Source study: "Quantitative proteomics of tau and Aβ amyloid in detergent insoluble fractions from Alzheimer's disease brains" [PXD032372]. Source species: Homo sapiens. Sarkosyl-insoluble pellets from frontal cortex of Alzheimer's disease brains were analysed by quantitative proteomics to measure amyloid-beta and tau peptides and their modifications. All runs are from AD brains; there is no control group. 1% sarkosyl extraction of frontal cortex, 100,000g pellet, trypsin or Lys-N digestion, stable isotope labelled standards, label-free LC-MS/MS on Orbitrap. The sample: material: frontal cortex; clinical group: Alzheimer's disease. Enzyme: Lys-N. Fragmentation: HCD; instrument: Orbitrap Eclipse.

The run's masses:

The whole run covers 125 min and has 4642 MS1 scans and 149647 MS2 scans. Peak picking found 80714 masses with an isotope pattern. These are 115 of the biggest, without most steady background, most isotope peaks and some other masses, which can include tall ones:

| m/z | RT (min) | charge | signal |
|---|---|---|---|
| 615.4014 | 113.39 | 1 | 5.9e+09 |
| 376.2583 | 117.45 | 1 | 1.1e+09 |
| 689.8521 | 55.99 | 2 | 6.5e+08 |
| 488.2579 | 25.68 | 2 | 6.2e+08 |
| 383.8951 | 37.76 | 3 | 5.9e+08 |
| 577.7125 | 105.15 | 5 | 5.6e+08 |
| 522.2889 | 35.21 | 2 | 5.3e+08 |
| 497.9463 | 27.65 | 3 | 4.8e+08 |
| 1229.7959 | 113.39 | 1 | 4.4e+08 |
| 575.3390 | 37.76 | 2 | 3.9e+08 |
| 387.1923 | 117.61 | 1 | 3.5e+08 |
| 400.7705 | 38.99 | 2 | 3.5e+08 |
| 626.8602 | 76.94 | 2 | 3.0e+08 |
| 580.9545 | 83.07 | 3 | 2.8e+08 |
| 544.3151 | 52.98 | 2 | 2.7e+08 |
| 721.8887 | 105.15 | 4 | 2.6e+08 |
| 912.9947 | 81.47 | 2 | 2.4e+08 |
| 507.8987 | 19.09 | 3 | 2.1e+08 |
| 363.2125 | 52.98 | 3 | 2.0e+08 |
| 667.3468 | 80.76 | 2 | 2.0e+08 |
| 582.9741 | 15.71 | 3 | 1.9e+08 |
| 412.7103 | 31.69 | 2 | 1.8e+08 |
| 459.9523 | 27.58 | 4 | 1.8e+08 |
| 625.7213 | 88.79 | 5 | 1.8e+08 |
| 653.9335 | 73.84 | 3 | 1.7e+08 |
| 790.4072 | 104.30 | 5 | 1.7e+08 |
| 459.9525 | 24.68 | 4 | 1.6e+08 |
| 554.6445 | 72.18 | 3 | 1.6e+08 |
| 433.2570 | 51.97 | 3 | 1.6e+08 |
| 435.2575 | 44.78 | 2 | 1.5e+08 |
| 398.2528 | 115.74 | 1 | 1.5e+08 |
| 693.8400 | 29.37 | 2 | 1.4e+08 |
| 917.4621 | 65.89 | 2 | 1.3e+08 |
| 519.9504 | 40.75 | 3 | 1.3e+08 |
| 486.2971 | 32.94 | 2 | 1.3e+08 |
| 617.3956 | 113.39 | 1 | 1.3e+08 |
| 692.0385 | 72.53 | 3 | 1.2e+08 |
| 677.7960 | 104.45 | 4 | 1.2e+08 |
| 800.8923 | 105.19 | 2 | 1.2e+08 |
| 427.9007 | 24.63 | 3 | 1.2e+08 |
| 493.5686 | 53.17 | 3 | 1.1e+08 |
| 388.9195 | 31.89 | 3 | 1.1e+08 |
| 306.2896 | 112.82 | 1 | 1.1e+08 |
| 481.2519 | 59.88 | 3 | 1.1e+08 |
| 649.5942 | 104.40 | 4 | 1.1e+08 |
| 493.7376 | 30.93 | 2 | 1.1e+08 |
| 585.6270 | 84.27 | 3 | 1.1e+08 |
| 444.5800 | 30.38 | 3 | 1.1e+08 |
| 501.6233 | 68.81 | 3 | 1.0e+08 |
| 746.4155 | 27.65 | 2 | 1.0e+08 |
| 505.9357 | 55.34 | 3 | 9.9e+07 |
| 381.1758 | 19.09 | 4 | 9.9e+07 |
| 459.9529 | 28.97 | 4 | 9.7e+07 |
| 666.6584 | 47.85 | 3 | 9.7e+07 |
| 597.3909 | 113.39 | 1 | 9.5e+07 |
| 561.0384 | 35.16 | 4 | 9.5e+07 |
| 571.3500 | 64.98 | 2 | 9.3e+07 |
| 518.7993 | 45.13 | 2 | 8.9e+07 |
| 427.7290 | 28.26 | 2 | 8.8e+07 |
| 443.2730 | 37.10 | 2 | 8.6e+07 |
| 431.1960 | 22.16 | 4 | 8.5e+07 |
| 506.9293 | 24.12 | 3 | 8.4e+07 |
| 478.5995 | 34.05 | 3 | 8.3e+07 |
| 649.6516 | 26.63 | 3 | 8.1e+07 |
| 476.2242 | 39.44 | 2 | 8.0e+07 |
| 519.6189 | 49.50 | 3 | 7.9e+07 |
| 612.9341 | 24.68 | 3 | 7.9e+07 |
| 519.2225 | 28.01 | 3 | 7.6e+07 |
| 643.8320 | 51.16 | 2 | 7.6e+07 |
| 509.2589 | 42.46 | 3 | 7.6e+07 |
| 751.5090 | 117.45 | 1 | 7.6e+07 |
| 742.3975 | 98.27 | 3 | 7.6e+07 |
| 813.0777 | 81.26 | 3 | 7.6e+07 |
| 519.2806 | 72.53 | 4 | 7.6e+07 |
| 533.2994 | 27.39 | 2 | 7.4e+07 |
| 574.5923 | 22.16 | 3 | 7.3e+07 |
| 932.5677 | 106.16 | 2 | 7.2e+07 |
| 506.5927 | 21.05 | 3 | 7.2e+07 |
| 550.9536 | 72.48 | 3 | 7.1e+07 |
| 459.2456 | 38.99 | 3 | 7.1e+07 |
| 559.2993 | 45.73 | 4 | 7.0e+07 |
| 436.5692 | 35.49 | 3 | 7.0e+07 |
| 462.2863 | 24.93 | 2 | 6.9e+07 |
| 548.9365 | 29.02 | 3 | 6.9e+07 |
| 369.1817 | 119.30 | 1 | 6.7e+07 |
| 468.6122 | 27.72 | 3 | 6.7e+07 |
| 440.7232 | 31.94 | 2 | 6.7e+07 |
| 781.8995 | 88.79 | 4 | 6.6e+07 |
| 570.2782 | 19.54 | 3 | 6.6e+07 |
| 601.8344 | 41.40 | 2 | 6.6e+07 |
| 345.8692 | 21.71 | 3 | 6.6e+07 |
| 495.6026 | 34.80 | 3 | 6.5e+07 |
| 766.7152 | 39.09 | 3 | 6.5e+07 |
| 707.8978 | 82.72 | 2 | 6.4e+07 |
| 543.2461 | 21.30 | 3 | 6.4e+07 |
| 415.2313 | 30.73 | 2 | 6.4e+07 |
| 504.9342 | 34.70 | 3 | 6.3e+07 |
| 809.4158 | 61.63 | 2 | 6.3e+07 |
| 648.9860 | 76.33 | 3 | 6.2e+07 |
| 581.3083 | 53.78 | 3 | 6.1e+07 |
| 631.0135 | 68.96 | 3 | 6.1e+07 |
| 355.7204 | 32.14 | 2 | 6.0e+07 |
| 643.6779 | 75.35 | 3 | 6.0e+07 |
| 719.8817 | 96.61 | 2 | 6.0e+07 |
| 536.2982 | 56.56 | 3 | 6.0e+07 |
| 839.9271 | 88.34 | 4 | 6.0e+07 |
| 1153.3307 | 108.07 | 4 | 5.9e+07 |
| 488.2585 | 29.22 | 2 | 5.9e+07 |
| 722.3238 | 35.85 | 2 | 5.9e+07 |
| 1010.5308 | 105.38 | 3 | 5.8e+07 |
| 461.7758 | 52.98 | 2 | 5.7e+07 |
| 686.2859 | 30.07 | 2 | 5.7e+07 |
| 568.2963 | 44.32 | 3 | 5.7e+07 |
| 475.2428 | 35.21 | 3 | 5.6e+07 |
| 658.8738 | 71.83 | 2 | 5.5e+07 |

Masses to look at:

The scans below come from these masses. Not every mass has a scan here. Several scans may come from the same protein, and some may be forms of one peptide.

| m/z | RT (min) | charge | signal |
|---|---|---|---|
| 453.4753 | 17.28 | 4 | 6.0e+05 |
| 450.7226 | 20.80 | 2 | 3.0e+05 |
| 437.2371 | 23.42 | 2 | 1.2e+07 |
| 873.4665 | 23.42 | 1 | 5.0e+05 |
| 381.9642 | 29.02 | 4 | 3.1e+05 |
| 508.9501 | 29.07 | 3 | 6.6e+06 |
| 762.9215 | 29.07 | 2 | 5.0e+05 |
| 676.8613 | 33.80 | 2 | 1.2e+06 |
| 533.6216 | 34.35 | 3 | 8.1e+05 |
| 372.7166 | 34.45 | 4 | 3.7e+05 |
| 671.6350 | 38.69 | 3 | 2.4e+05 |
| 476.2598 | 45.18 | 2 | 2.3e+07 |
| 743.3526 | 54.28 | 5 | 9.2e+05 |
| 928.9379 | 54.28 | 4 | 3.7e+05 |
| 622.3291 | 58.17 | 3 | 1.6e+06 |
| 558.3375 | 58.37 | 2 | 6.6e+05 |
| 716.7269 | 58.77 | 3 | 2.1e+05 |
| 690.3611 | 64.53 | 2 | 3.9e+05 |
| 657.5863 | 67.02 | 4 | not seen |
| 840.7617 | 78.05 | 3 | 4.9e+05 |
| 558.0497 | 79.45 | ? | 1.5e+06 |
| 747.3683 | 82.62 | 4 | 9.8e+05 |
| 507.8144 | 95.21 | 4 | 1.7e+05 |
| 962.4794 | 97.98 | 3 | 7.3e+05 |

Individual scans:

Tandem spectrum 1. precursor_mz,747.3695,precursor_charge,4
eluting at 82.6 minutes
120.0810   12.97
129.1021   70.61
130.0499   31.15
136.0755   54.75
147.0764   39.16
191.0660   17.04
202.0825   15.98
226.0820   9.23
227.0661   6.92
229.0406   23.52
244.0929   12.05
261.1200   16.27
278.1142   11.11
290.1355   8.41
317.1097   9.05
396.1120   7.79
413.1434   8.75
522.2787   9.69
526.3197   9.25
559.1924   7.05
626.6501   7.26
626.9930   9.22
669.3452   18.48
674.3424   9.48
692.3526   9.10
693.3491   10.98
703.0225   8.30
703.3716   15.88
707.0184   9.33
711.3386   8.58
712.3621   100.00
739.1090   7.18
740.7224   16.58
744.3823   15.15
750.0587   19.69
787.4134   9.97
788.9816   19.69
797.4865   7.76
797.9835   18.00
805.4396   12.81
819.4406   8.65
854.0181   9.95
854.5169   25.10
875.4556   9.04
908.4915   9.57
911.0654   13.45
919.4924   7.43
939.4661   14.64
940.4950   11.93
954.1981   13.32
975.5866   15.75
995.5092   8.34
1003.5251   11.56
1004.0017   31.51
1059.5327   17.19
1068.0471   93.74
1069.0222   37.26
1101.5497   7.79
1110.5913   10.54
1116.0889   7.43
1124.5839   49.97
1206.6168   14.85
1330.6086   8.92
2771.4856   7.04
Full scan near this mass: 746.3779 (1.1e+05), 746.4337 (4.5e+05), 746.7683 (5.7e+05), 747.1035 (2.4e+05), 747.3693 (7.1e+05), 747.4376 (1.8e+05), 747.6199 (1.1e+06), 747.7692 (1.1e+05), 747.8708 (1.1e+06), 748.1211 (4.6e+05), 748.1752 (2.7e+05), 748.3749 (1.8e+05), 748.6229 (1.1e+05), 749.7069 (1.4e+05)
Rank 1: KYEASILTHDSSIRYLQEIYNSNNQ
Chance of being right: 90%
Protein: Fibrinogen gamma chain (FGG, P02679)
Ions assigned: 712.3621 [b18+++], 1068.0471 [b18++], 136.0755 [imm Y], 1124.5839 [b19++], 147.0764 [y1], 130.0499 [y1-NH3], 750.0587 [b19+++], 669.3452 [b17+++], 1059.5327 [b18-NH3++], 261.1200 [y2], 202.0825 [int(NS)], 805.4396 [b7], 244.0929 [y2-NH3], 1003.5251 [b17++], 278.1142 [int(YN)], 522.2787 [b9++], 674.3424 [b6-H2O], 692.3526 [b6], 1116.0889 [b19-NH3++]

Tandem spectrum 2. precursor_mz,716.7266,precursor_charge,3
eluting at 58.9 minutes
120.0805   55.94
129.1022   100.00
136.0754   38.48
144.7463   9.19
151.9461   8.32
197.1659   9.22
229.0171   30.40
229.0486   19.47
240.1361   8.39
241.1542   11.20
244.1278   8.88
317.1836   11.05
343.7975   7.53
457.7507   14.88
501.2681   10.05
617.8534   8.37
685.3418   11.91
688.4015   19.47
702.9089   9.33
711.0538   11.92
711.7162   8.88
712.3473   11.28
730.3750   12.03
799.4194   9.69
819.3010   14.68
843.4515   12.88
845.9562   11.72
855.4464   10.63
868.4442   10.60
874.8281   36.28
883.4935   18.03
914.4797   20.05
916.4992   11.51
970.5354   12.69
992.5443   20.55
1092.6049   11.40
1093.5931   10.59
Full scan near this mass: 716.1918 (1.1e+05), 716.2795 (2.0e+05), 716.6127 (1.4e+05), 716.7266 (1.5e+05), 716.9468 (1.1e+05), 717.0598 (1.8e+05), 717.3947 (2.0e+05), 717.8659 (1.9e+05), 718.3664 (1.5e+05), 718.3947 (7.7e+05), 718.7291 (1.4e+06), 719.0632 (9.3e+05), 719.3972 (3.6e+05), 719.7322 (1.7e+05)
Rank 1: KTVEGAGSIAAATGFVKKDQLG
Chance of being right: 90%
Protein: Alpha-synuclein (SNCA, P37840)
Ions assigned: 120.0805 [imm F], 914.4797 [b10], 688.4015 [y6], 457.7507 [b10++], 843.4515 [b9], 730.3750 [b8], 711.0538 [precursor-NH3+++], 845.9562 [y18++], 916.4992 [b19++], 1092.6049 [y10], 317.1836 [y3], 244.1278 [int(AAT)], 617.8534 [y12++]

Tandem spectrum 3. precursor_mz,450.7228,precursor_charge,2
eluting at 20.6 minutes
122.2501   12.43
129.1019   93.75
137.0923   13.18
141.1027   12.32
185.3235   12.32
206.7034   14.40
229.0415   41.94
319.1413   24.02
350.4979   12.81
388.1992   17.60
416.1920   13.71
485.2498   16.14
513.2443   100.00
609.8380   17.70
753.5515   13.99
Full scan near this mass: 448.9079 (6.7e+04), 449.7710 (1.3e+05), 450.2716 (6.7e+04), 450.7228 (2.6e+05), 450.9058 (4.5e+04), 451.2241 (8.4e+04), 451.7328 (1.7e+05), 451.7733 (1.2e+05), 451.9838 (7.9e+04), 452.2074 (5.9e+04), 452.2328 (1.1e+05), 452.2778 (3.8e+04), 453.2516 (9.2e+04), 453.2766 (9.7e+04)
Rank 1: KC[+57.0215]VPPHY
Chance of being right: 95%
Protein: Mitochondrial import inner membrane translocase subunit Tim10 (TIMM10, P62072)
Ions assigned: 513.2443 [y4], 319.1413 [y2], 388.1992 [b3], 485.2498 [b4], 416.1920 [y3]

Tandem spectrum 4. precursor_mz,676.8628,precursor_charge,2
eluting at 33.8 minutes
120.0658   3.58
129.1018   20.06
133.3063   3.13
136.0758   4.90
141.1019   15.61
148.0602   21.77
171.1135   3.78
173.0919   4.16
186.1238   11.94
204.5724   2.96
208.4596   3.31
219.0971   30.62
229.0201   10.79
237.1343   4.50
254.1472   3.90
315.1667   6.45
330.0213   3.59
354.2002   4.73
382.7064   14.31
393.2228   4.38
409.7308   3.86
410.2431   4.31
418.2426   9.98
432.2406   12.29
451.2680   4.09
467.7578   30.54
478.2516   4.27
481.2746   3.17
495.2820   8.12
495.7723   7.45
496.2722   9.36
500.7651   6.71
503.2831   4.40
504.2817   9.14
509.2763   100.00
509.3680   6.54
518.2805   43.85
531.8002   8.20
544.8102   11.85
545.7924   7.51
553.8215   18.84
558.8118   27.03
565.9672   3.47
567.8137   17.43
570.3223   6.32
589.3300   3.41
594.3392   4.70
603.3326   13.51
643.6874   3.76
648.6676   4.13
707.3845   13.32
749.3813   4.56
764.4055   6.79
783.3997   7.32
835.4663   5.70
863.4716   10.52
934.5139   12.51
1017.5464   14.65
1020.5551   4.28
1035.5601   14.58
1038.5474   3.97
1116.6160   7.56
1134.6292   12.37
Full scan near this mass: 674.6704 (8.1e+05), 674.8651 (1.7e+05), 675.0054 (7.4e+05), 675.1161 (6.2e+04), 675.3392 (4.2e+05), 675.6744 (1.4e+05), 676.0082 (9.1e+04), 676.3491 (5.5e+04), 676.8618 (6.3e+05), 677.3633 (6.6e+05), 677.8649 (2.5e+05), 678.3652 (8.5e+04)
Rank 1: KE[+57.0215]GVVHGVATVAE
Chance of being right: 45%
Not ruled out: K[+57.0215]EGVVHGVATVAE, 25%; [+57.0215]-KEGVVHGVATVAE, 15%; anything else, 15%
Protein: Alpha-synuclein (SNCA, P37840)
Ions assigned (first sequence): 509.2763 [b10-H2O++], 518.2805 [b10++], 219.0971 [y2], 467.7578 [b9++], 558.8118 [b11-H2O++], 148.0602 [y1], 567.8137 [b11++], 1017.5464 [b10-H2O], 1035.5601 [b10], 382.7064 [b7++], 603.3326 [b12++], 707.3845 [b6], 934.5139 [b9], 1134.6292 [b11], 432.2406 [b8++], 863.4716 [b8], 1116.6160 [b11-H2O], 783.3997 [y8], 764.4055 [b7], 315.1667 [b2], 570.3223 [b5], 354.2002 [b6++], 594.3392 [b12-H2O++], 237.1343 [int(VH)], 393.2228 [int(GVVH)], 1020.5551 [y11-H2O], 173.0919 [int(AT)], 1038.5474 [y11], 171.1135 [int(VA)]

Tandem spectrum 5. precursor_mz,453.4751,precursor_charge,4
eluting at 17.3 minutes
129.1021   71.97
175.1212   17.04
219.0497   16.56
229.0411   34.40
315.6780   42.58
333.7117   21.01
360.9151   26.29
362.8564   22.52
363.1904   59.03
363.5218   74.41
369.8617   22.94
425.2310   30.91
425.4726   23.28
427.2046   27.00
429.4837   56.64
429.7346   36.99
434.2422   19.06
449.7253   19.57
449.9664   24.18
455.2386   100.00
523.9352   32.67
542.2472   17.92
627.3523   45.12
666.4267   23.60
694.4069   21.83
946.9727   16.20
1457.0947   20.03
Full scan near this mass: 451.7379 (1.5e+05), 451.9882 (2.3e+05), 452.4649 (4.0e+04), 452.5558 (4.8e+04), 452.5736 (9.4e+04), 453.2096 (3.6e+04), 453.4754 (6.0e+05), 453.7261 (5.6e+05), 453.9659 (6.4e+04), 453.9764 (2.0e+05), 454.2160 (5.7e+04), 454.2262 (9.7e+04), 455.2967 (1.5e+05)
Rank 1: no confident match

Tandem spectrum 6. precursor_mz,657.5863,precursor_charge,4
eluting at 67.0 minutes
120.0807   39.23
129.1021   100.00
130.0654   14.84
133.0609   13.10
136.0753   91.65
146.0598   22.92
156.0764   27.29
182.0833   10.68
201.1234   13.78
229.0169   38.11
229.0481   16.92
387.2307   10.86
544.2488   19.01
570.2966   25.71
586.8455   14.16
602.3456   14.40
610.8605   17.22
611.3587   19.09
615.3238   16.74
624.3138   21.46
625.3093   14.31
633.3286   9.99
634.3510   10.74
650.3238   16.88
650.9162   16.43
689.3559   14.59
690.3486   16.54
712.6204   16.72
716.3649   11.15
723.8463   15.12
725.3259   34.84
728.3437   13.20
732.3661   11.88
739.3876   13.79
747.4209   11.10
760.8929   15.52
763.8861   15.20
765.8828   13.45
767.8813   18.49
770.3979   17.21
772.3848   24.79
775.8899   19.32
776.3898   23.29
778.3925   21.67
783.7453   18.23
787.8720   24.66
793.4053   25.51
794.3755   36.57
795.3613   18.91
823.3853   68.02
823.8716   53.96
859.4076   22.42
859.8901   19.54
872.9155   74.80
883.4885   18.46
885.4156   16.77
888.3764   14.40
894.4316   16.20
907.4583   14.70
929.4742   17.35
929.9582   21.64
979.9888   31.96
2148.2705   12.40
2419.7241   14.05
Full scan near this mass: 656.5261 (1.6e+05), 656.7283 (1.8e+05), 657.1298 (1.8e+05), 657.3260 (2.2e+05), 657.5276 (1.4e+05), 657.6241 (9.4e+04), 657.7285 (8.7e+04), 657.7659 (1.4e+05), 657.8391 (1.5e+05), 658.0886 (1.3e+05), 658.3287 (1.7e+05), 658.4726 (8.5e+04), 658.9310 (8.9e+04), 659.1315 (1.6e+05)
Rank 1: KNAGQAVTIVAQYRPEEYSRFEA
Chance of being right: 90%
Protein: Disks large homolog 1 (DLG1, Q12959)
Ions assigned: 136.0753 [imm Y], 872.9155 [y14++], 823.3853 [y13++], 120.0807 [imm F], 979.9888 [y16++], 570.2966 [b6], 787.8720 [y12++], 883.4885 [b9], 929.4742 [y15++], 723.8463 [y11++]

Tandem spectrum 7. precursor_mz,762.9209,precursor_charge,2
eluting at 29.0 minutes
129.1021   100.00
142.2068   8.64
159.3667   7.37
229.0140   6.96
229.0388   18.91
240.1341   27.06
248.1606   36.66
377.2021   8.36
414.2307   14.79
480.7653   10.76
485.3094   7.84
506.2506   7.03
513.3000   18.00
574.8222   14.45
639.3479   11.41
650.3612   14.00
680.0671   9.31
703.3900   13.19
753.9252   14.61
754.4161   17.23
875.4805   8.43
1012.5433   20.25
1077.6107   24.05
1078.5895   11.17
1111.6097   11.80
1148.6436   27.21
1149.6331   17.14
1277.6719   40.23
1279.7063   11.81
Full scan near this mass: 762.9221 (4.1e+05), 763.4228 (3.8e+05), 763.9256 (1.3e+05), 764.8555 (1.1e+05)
Rank 1: KEGVVHGVATVAEKT
Chance of being right: 99%
Protein: Alpha-synuclein (SNCA, P37840)
Ions assigned: 1277.6719 [b13], 248.1606 [y2], 1148.6436 [b12], 240.1341 [b2-H2O], 1077.6107 [b11], 1012.5433 [y10], 513.3000 [b5], 754.4161 [precursor-NH3++], 414.2307 [b4], 753.9252 [precursor-H2O++], 574.8222 [b12++], 650.3612 [b6], 703.3900 [b14++], 1111.6097 [y11], 639.3479 [b13++], 480.7653 [b10-H2O++], 875.4805 [y9], 377.2021 [y3], 485.3094 [a5]

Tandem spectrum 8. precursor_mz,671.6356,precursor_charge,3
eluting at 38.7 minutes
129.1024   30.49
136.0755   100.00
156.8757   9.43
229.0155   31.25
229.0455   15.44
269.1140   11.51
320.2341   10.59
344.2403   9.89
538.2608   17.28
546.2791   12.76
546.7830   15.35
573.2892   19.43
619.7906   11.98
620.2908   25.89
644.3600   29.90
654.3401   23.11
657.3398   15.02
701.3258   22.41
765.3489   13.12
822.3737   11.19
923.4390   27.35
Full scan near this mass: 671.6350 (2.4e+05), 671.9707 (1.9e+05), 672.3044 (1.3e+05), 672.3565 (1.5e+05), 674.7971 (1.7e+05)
Rank 1: KC[+57.0215]HAGHLN[+0.9840]GVYYQGGTYS
Chance of being right: 75%
Not ruled out: anything else, 25%
Protein: Fibrinogen gamma chain (FGG, P02679), if the peptide is right
Ions assigned: 136.0755 [imm Y], 701.3258 [b12++], 538.2608 [b10++], 765.3489 [b13++], 619.7906 [b11++], 269.1140 [y2], 822.3737 [b15++]

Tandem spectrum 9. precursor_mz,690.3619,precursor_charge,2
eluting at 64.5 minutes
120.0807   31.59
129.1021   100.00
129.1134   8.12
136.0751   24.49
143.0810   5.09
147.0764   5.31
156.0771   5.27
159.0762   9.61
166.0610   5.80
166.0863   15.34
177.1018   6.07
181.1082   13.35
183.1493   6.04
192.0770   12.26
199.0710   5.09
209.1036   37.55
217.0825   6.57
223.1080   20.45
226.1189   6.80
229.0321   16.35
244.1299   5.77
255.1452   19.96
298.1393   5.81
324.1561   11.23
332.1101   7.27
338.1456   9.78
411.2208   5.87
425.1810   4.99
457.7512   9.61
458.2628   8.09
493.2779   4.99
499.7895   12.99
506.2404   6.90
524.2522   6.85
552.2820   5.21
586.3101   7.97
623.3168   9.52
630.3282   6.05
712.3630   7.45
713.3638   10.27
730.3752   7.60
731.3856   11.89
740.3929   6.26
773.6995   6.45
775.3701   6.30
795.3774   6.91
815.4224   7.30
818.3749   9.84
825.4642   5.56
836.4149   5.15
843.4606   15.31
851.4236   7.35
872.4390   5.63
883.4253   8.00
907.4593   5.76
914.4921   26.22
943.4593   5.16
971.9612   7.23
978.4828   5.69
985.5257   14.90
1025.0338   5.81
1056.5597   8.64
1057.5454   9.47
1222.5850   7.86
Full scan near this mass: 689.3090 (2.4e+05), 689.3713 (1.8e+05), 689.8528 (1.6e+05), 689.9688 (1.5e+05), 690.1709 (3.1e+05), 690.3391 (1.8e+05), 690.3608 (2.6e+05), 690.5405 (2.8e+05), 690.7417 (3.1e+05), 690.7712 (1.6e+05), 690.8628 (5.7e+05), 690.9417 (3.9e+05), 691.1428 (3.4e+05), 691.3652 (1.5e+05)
Against scan 2, this peptide measures about 768.45 Da lighter. The peaks in common include that scan's b8, b9, b10 and b10++. Moved by the same mass: scan 2's y10 to 324.1561 (y3 here).
Rank 1: KTVEGAGSIAAATGF
Chance of being right: 99%
Protein: Alpha-synuclein (SNCA, P37840)
Ions assigned: 120.0807 [imm F], 914.4921 [b10], 223.1080 [y2], 166.0863 [y1], 843.4606 [b9], 985.5257 [b11], 324.1561 [y3], 457.7512 [b10++], 1056.5597 [b12], 458.2628 [b4], 586.3101 [b6], 730.3752 [b8], 712.3630 [b8-H2O], 226.1189 [int(AAT-H2O)], 244.1299 [int(AAT)], 493.2779 [b11++]

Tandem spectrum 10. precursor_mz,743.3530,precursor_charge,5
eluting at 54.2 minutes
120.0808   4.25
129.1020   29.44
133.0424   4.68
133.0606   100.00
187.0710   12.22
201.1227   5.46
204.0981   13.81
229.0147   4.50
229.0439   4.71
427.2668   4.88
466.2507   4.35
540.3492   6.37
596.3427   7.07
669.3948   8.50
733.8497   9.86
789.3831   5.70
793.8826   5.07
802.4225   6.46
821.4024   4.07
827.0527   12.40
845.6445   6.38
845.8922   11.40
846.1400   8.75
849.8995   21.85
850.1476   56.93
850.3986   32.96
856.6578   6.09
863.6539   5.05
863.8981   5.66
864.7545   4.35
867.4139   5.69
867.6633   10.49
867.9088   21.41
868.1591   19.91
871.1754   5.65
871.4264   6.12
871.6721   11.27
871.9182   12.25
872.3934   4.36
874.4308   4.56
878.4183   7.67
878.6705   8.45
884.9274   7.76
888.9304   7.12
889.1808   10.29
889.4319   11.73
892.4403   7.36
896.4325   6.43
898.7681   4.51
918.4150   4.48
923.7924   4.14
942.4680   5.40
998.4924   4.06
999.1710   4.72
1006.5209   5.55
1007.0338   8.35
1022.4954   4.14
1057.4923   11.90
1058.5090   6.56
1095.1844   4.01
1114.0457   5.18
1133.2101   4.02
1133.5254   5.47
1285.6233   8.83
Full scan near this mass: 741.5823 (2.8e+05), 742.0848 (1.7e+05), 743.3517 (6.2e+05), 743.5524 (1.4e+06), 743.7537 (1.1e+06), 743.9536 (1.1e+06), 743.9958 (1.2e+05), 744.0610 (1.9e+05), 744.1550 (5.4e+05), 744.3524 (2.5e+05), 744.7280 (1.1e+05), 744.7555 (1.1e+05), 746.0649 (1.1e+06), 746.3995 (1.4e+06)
Rank 1: KVAQLEAQC[+57.0215]QEPC[+57.0215]KDTVQIHDITGKDC[+57.0215]QDIAN
Chance of being right: 90%
Protein: Fibrinogen gamma chain (FGG, P02679)
Ions assigned: 133.0606 [y1], 204.0981 [y2], 827.0527 [b21+++], 187.0710 [y2-NH3], 1057.4923 [b18++], 1285.6233 [b11], 669.3948 [b6], 540.3492 [b5], 1114.0457 [b19++], 427.2668 [b4], 133.0424 [imm C(cam)], 864.7545 [b22+++], 998.4924 [b26+++]

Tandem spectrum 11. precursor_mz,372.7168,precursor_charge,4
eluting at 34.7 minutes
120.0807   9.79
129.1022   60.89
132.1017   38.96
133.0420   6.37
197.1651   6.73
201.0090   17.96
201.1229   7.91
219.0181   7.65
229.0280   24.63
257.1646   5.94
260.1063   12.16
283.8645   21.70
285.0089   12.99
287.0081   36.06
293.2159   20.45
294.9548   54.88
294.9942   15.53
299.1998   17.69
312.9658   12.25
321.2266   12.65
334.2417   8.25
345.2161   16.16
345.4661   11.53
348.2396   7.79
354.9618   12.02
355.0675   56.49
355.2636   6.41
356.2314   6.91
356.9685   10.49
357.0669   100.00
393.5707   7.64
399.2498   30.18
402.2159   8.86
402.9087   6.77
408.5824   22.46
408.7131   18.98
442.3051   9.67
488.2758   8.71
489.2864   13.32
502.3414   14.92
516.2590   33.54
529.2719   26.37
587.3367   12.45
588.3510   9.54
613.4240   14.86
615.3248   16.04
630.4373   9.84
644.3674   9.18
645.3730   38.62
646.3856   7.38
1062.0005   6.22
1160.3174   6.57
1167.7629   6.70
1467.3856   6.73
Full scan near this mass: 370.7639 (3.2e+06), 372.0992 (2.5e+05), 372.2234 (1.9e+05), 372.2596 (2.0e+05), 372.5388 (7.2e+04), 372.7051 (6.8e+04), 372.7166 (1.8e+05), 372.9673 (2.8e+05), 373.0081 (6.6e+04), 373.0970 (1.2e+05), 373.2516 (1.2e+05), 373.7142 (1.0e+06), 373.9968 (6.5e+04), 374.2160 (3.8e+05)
Rank 1: unassigned

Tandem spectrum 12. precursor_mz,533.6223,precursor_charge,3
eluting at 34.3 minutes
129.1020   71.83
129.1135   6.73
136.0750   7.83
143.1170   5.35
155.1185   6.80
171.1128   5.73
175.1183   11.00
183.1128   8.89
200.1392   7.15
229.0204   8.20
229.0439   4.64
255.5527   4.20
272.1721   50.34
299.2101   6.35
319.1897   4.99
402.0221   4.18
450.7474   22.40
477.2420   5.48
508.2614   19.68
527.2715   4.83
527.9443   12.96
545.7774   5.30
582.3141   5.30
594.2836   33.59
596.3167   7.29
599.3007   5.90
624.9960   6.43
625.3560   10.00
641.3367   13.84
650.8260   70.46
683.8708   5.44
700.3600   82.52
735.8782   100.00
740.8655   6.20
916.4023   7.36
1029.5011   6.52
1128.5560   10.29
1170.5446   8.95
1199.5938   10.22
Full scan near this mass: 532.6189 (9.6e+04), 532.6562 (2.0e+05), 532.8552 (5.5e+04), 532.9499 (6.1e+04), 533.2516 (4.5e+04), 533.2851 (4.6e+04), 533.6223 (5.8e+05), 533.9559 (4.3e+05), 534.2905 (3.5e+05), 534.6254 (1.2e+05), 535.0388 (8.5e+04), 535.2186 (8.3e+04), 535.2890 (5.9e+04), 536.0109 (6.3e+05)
Rank 1: KAVLGDDEITREPR
Chance of being right: 99%
Protein: Disks large homolog 1 (DLG1, Q12959)
Ions assigned: 735.8782 [y13++], 700.3600 [y12++], 650.8260 [y11++], 272.1721 [y2], 594.2836 [y10++], 450.7474 [y7++], 508.2614 [y8++], 641.3367 [y5-NH3], 527.9443 [precursor-NH3+++], 175.1183 [y1], 1170.5446 [y10-NH3], 183.1128 [b2-NH3], 200.1392 [b2], 129.1135 [imm R], 299.2101 [b3], 171.1128 [int(AV)], 143.1170 [int(AV-CO)]

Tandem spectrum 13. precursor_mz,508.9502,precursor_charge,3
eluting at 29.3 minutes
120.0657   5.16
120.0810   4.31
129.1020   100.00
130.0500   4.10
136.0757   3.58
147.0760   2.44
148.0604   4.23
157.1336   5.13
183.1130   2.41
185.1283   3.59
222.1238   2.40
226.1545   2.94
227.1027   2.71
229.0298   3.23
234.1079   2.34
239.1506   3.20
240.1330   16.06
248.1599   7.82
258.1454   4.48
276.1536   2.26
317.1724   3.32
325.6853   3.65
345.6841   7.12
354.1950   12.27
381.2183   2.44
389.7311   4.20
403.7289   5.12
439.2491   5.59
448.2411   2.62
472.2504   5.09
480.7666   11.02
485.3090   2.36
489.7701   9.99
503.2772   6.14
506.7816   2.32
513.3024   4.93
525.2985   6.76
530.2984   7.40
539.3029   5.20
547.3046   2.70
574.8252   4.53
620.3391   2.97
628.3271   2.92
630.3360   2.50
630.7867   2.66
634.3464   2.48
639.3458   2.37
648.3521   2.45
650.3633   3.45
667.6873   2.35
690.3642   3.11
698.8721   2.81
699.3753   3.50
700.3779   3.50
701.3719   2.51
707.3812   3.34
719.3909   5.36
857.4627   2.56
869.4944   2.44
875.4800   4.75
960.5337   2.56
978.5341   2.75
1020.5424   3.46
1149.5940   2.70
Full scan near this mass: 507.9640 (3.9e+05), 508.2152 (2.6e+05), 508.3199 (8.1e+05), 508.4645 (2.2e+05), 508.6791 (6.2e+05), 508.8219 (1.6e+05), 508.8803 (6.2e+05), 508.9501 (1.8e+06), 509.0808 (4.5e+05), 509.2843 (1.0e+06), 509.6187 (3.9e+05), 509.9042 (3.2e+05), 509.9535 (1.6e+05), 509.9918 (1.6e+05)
Same neutral mass as scan 7, at another charge and at about the same time. Recurring here: that scan's b5, b6, b12++, b13++, y2 and y9.
Rank 1: KEGVVHGVATVAEKT
Chance of being right: 99%
Protein: Alpha-synuclein (SNCA, P37840)
Ions assigned: 240.1330 [b2-H2O], 354.1950 [b7++], 480.7666 [b10-H2O++], 489.7701 [b10++], 248.1599 [y2], 530.2984 [b11-H2O++], 345.6841 [b7-NH3++], 503.2772 [precursor-NH3+++], 439.2491 [b9++], 719.3909 [y7], 539.3029 [b11++], 120.0657 [y1], 403.7289 [b8++], 513.3024 [b5], 875.4800 [y9], 574.8252 [b12++], 258.1454 [b2], 325.6853 [b6++], 699.3753 [y14++ M+1], 650.3633 [b6], 707.3812 [b7], 317.1724 [b6-NH3++], 690.3642 [b7-NH3], 698.8721 [y14++], 978.5341 [b10], 547.3046 [y5], 448.2411 [y4], 857.4627 [y9-H2O], 960.5337 [b10-H2O], 701.3719 [y7-H2O], 630.3360 [y6-H2O], 634.3464 [y13++], 648.3521 [y6], 639.3458 [b13++], 485.3090 [a5], 506.7816 [y10++]

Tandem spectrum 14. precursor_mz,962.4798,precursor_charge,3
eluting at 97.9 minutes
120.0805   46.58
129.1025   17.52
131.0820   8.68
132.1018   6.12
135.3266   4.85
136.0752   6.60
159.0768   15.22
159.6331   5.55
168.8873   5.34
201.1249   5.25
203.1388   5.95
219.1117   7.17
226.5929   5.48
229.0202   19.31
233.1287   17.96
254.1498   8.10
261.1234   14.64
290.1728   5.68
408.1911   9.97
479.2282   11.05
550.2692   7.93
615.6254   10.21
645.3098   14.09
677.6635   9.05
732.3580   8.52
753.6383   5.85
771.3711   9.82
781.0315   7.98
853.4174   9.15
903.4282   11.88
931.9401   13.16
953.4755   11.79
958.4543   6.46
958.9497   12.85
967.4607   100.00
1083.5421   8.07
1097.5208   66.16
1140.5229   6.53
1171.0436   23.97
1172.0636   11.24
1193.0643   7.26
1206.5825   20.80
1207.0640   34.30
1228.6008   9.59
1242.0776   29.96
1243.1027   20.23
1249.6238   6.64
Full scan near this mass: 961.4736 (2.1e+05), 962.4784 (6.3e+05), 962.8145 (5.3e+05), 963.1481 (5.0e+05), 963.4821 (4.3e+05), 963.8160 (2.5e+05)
Rank 1: KGQDGRIGVVGGC[+57.0215]QEYTGAPYFAAISAL
Chance of being right: 90%
Protein: ATP-dependent (S)-NAD(P)H-hydrate dehydratase (NAXD, Q8IW45)
Ions assigned: 967.4607 [b19++], 1097.5208 [b21++], 120.0805 [imm F], 1242.0776 [b24++], 1171.0436 [b22++], 1206.5825 [b23++], 233.1287 [int(PY-CO)], 159.0768 [int(TG)], 261.1234 [int(PY)], 931.9401 [b18++], 958.9497 [b19-NH3++], 903.4282 [b17++], 479.2282 [int(APYF)], 408.1911 [int(PYF)], 771.3711 [b15++], 131.0820 [int(TG-CO)], 219.1117 [int(FA)], 136.0752 [imm Y], 958.4543 [b19-H2O++], 132.1018 [y1], 203.1388 [y2], 290.1728 [y3], 201.1249 [int(IS)]

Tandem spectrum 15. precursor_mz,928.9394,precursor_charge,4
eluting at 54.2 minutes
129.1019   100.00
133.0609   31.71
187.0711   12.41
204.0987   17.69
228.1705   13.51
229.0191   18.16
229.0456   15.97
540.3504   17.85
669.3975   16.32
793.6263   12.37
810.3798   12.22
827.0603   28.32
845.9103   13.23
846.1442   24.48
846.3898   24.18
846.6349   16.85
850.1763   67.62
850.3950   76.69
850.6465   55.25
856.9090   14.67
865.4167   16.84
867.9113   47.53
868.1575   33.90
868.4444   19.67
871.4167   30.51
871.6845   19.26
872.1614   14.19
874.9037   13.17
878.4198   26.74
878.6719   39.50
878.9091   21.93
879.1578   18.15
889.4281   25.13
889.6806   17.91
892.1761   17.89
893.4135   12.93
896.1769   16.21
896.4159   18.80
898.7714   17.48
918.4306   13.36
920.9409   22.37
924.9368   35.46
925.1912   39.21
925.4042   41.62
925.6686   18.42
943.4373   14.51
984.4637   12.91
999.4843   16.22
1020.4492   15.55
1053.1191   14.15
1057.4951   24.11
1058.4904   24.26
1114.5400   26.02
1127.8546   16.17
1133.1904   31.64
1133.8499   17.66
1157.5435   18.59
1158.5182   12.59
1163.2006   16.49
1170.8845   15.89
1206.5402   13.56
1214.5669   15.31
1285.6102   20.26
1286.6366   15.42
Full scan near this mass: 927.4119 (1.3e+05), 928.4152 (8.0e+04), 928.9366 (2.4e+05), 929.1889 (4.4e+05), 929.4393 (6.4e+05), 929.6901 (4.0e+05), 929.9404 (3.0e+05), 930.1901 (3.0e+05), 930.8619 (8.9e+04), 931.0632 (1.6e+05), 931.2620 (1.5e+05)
The same neutral mass as scan 10, in a different charge state and at about the same time. The peaks in common include that scan's b5, b6, b11, b18++, b21+++, y1 and y2.
Rank 1: KVAQLEAQC[+57.0215]QEPC[+57.0215]KDTVQIHDITGKDC[+57.0215]QDIAN
Chance of being right: 90%
Protein: Fibrinogen gamma chain (FGG, P02679)
Ions assigned: 133.0609 [y1], 827.0603 [b21+++], 1058.4904 [y27+++], 1057.4951 [b18++], 1285.6102 [b11], 1157.5435 [y20-NH3++], 540.3504 [b5], 204.0987 [y2], 669.3975 [b6], 1020.4492 [y9], 1214.5669 [y21++], 228.1705 [b2], 893.4135 [b15++], 984.4637 [b17-H2O++], 187.0711 [y2-NH3]

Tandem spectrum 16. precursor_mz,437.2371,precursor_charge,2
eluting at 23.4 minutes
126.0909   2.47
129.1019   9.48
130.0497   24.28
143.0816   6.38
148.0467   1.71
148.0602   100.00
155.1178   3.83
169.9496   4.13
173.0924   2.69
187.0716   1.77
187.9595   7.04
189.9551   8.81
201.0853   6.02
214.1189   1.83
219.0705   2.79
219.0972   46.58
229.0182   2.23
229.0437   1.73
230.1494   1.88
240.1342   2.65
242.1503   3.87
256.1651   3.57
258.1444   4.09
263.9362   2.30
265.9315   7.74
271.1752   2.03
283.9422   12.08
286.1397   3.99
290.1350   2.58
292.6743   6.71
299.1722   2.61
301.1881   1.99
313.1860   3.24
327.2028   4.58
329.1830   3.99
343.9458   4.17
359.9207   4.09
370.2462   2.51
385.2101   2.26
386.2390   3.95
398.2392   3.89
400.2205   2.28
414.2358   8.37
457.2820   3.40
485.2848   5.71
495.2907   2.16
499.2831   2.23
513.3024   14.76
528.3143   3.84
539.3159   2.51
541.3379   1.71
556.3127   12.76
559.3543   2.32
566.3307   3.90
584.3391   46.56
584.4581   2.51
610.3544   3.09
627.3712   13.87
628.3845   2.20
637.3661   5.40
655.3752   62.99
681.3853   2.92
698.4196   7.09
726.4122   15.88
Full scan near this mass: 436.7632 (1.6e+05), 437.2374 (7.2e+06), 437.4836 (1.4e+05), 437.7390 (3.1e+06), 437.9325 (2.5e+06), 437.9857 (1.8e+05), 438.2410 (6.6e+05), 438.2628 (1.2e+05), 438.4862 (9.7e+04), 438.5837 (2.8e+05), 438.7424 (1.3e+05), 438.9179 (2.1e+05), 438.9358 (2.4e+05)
Rank 1: KEGVVAAAE
Chance of being right: 99%
Protein: Alpha-synuclein (SNCA, P37840) (or a close relative)
Ions assigned: 148.0602 [y1], 655.3752 [b7], 219.0972 [y2], 584.3391 [b6], 130.0497 [y1-H2O], 726.4122 [b8], 513.3024 [b5], 414.2358 [b4], 698.4196 [a8], 292.6743 [b6++], 143.0816 [int(AA)], 201.0853 [y2-H2O], 637.3661 [b7-H2O], 327.2028 [int(GVVA)], 258.1444 [b2], 286.1397 [int(EGV)], 386.2390 [a4], 566.3307 [b6-H2O], 242.1503 [int(VAA)], 256.1651 [int(GVV)], 313.1860 [int(VAAA)], 240.1342 [b2-H2O], 290.1350 [y3], 385.2101 [int(EGVV)], 495.2907 [b5-H2O], 230.1494 [a2], 214.1189 [int(AAA)], 187.0716 [int(EG)]

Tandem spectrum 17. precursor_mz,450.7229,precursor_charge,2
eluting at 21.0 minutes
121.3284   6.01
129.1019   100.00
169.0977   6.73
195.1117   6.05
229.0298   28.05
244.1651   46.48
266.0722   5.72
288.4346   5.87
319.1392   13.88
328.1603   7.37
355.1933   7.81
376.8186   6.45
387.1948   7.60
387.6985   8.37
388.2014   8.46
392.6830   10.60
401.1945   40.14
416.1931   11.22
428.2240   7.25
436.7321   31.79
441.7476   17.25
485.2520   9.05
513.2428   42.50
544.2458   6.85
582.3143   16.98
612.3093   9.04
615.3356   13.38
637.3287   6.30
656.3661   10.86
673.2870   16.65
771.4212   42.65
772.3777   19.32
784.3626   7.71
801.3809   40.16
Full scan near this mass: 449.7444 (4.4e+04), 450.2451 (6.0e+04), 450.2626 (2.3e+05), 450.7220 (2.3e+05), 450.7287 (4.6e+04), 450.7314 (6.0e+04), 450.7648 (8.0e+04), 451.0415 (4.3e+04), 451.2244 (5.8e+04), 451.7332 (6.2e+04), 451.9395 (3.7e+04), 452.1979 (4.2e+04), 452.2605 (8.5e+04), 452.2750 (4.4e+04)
Same precursor as scan 3 and at about the same time. The peaks in common include scan 3's b3, b4, y2, y3 and y4.
Rank 1: KC[+57.0215]VPPHY
Chance of being right: 98%
Protein: Mitochondrial import inner membrane translocase subunit Tim10 (TIMM10, P62072)
Ions assigned: 513.2428 [y4], 582.3143 [b5], 319.1392 [y2], 416.1931 [y3], 485.2520 [b4], 612.3093 [y5], 388.2014 [b3]

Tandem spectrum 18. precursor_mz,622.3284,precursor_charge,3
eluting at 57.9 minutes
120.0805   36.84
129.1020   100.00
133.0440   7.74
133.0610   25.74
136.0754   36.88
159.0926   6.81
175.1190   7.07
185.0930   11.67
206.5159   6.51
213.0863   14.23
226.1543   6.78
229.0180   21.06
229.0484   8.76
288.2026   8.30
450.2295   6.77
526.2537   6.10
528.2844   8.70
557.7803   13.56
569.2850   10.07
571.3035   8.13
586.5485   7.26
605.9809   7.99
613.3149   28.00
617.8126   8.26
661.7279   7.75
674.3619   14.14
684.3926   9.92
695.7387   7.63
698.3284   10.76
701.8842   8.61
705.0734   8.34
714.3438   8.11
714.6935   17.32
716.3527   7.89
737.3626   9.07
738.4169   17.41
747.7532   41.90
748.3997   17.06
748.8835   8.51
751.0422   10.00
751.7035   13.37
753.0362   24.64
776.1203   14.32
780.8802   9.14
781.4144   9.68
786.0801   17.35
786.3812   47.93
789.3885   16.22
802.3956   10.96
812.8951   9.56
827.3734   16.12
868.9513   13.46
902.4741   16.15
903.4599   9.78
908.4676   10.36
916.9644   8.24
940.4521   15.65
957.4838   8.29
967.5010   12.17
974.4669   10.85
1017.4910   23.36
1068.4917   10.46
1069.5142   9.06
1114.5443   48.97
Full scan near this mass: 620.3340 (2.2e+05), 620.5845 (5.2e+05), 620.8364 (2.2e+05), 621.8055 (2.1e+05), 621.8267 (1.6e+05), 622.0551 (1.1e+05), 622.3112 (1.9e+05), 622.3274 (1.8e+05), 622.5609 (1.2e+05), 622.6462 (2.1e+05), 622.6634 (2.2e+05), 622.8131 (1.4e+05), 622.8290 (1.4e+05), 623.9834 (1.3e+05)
Rank 1: KLEAELLQIEERHQE
Chance of being right: 90%
Protein: SWI/SNF-related matrix-associated actin-dependent regulator of chromatin subfamily E member 1 (SMARCE1, Q969G3)
Ions assigned: 827.3734 [y6], 940.4521 [y7], 868.9513 [y14++], 698.3284 [y5], 1068.4917 [y8], 569.2850 [y4], 684.3926 [b6], 571.3035 [b5], 526.2537 [y8-NH3++]

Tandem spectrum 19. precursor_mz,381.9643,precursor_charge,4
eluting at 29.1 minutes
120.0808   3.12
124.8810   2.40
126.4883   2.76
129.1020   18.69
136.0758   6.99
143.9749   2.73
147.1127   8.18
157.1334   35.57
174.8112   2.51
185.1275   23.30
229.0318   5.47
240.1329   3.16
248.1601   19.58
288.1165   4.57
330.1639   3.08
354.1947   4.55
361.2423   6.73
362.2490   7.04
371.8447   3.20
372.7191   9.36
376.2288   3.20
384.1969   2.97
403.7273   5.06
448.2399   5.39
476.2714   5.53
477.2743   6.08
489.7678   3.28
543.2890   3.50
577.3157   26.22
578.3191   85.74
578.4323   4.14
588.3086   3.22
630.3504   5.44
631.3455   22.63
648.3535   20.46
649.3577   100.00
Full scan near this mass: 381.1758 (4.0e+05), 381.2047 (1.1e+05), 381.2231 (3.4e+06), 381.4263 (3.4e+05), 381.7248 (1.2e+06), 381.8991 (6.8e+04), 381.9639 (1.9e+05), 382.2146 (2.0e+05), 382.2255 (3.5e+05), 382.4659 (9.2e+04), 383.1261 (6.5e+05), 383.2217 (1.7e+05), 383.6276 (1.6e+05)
The same neutral mass as scan 13, in a different charge state and at about the same time. The peaks in common include scan 13's b7++, b8++, b10++, y2, y4 and y6.
Rank 1: KEGVVHGVATVAEKT
Chance of being right: 90%
Protein: Alpha-synuclein (SNCA, P37840)
Ions assigned: 648.3535 [y6], 248.1601 [y2], 630.3504 [y6-H2O], 448.2399 [y4], 403.7273 [b8++], 354.1947 [b7++], 489.7678 [b10++], 240.1329 [b2-H2O]

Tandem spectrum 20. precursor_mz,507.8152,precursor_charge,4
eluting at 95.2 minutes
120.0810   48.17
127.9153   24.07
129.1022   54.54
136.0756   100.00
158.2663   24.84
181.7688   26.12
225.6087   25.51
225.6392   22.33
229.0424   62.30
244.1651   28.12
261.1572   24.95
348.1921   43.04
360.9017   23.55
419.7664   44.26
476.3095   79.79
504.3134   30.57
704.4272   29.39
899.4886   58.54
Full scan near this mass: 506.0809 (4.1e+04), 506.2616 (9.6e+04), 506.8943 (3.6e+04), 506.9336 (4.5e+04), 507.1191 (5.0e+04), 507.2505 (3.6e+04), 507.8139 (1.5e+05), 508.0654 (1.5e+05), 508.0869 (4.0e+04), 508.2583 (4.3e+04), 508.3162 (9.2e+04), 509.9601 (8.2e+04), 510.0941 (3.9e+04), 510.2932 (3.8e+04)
Rank 1: KRLQIAQLYPISIFIKP
Chance of being right: 90%
Protein: Disks large homolog 1 (DLG1, Q12959)
Ions assigned: 136.0756 [imm Y], 476.3095 [b8++], 120.0810 [imm F], 419.7664 [b7++], 348.1921 [int(SIF)], 504.3134 [y4], 704.4272 [y6], 244.1651 [y2], 261.1572 [int(IF)]

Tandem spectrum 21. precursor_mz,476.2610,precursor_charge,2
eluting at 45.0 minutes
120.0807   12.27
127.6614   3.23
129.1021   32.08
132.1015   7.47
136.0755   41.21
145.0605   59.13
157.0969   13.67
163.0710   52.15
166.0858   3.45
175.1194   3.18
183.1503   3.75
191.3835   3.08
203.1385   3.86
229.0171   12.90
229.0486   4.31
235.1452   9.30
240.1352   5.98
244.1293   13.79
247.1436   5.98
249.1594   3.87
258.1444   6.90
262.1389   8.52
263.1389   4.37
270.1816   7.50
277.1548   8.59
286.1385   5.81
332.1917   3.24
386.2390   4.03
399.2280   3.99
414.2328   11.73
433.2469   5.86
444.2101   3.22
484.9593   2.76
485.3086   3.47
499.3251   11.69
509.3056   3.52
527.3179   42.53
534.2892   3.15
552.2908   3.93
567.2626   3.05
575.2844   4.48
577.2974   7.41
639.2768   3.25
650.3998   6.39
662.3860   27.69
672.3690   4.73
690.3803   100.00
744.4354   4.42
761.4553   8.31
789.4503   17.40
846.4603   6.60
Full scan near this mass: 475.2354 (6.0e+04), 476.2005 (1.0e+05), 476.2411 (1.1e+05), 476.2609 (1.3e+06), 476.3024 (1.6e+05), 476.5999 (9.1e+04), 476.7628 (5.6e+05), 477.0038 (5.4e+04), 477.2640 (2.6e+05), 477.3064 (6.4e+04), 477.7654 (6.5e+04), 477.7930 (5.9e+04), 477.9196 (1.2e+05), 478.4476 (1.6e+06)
Rank 1: KEGVLYVGS
Chance of being right: 99%
Protein: Alpha-synuclein (SNCA, P37840) (or a close relative)
Ions assigned: 690.3803 [b6], 145.0605 [y2-H2O], 163.0710 [y2], 527.3179 [b5], 136.0755 [imm Y], 129.1021 [int(GV-CO)], 662.3860 [a6], 789.4503 [b7], 244.1293 [y3-H2O], 157.0969 [int(GV)], 414.2328 [b4], 499.3251 [a5], 235.1452 [int(YV-CO)], 277.1548 [int(LY)], 262.1389 [y3], 761.4553 [a7], 270.1816 [int(GVL)], 258.1444 [b2], 240.1352 [b2-H2O], 433.2469 [int(GVLY)], 286.1385 [int(EGV)], 672.3690 [b6-H2O], 263.1389 [int(YV)], 386.2390 [a4], 249.1594 [int(LY-CO)], 509.3056 [b5-H2O]

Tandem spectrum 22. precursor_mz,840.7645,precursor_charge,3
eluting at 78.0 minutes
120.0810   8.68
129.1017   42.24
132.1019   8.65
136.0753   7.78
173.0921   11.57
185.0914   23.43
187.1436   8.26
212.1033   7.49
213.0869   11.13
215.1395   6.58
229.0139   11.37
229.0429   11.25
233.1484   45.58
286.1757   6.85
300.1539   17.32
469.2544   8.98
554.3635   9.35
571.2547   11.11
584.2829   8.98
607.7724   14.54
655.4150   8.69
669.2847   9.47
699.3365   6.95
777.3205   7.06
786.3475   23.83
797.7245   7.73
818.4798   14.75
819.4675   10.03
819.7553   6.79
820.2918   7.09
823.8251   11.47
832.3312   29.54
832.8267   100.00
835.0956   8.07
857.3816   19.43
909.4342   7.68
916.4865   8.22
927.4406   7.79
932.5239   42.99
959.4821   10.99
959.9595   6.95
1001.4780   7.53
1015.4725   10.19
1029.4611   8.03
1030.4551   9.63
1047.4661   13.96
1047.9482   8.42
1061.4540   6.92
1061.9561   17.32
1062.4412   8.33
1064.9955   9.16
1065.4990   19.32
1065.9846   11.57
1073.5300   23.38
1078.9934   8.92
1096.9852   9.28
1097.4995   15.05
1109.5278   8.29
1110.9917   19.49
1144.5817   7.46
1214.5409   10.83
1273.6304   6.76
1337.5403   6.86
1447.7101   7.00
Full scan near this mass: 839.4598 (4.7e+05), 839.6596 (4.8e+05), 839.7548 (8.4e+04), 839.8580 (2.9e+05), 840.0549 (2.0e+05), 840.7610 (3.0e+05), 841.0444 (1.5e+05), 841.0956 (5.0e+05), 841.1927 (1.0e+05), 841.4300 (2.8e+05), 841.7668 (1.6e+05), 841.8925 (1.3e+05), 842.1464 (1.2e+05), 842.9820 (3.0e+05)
Rank 1: KAIQLTYNPDESSKPNMIDAATL
Chance of being right: 90%
Protein: Fibrinogen gamma chain (FGG, P02679)
Ions assigned: 233.1484 [y2], 932.5239 [b8], 1073.5300 [b19++], 300.1539 [int(IDA)], 818.4798 [b7], 571.2547 [int(PNMID)], 959.4821 [b17++], 554.3635 [b5], 655.4150 [b6], 132.1019 [y1], 835.0956 [precursor-NH3+++], 136.0753 [imm Y], 1447.7101 [b13], 286.1757 [y3-H2O], 1273.6304 [b11], 215.1395 [y2-H2O]

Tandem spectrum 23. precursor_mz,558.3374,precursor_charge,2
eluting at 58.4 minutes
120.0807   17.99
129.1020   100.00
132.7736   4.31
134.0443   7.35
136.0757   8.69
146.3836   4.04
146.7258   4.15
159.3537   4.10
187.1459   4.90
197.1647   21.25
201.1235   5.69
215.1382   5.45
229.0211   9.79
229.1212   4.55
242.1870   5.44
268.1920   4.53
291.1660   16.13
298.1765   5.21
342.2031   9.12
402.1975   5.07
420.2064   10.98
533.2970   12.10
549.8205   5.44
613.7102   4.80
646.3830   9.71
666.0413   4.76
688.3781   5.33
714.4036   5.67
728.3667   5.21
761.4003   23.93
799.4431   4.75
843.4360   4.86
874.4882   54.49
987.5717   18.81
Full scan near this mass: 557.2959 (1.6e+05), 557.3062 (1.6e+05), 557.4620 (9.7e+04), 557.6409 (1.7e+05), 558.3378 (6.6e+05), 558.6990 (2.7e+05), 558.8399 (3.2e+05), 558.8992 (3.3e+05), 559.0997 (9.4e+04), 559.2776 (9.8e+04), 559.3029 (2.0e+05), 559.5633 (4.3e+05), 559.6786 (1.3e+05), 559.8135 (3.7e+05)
Rank 1: KILDLIESGK
Chance of being right: 99%
Protein: Aldehyde dehydrogenase 1A1 (ALDH1A1, P00352)
Ions assigned: 129.1020 [y1-H2O], 874.4882 [y8], 761.4003 [y7], 987.5717 [y9], 291.1660 [y3], 533.2970 [y5], 420.2064 [y4], 646.3830 [y6], 342.2031 [int(ILD)], 549.8205 [precursor-NH3++], 242.1870 [b2], 402.1975 [y4-H2O]

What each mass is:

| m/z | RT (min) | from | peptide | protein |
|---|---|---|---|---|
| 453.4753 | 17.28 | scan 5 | no label | - |
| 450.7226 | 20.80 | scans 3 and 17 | KC[+57.0215]VPPHY | TIMM10 |
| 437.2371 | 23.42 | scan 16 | KEGVVAAAE | SNCA (or a close relative) |
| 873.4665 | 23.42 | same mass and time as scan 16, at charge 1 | KEGVVAAAE | SNCA (or a close relative) |
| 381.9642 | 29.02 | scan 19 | KEGVVHGVATVAEKT | SNCA |
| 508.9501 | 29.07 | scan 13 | KEGVVHGVATVAEKT | SNCA |
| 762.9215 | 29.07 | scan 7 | KEGVVHGVATVAEKT | SNCA |
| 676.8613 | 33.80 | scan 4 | KE[+57.0215]GVVHGVATVAE (site uncertain) | SNCA |
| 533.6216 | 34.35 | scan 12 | KAVLGDDEITREPR | DLG1 |
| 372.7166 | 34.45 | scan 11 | no label | - |
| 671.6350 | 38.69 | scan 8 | KC[+57.0215]HAGHLN[+0.9840]GVYYQGGTYS (uncertain) | FGG, if the peptide is right |
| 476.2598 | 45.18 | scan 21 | KEGVLYVGS | SNCA (or a close relative) |
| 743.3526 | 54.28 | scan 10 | KVAQLEAQC[+57.0215]QEPC[+57.0215]KDTVQIHDITGKDC[+57.0215]QDIAN | FGG |
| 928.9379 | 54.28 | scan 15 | KVAQLEAQC[+57.0215]QEPC[+57.0215]KDTVQIHDITGKDC[+57.0215]QDIAN | FGG |
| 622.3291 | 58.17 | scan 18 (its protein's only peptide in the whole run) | KLEAELLQIEERHQE | SMARCE1 (rests on one peptide) |
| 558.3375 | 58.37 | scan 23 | KILDLIESGK | ALDH1A1 |
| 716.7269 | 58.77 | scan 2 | KTVEGAGSIAAATGFVKKDQLG | SNCA |
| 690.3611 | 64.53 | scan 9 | KTVEGAGSIAAATGF | SNCA |
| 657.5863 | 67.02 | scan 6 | KNAGQAVTIVAQYRPEEYSRFEA | DLG1 |
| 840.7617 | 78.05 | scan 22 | KAIQLTYNPDESSKPNMIDAATL | FGG |
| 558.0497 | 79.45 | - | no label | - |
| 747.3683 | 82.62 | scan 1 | KYEASILTHDSSIRYLQEIYNSNNQ | FGG |
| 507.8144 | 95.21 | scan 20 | KRLQIAQLYPISIFIKP | DLG1 |
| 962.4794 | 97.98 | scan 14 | KGQDGRIGVVGGC[+57.0215]QEYTGAPYFAAISAL | NAXD |

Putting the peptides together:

- Scans 1, 10, 15 and 22: 3 peptides of Fibrinogen gamma chain (FGG, P02679). These scans cover residues 88-110, 121-145 and 153-184 of its 453 residues. Scan 8 may belong here too.
- Scans 2, 4, 7, 9, 13, 16, 19 and 21: 6 peptides of Alpha-synuclein (SNCA, P37840). These scans cover residues 12-20, 34-42, 45-59 and 80-101 of its 140 residues. 2 of the peptides could also come from a close relative.
- Scans 6, 12 and 20: 3 peptides of Disks large homolog 1 (DLG1, Q12959). These scans cover residues 452-465, 533-555 and 816-832 of its 904 residues.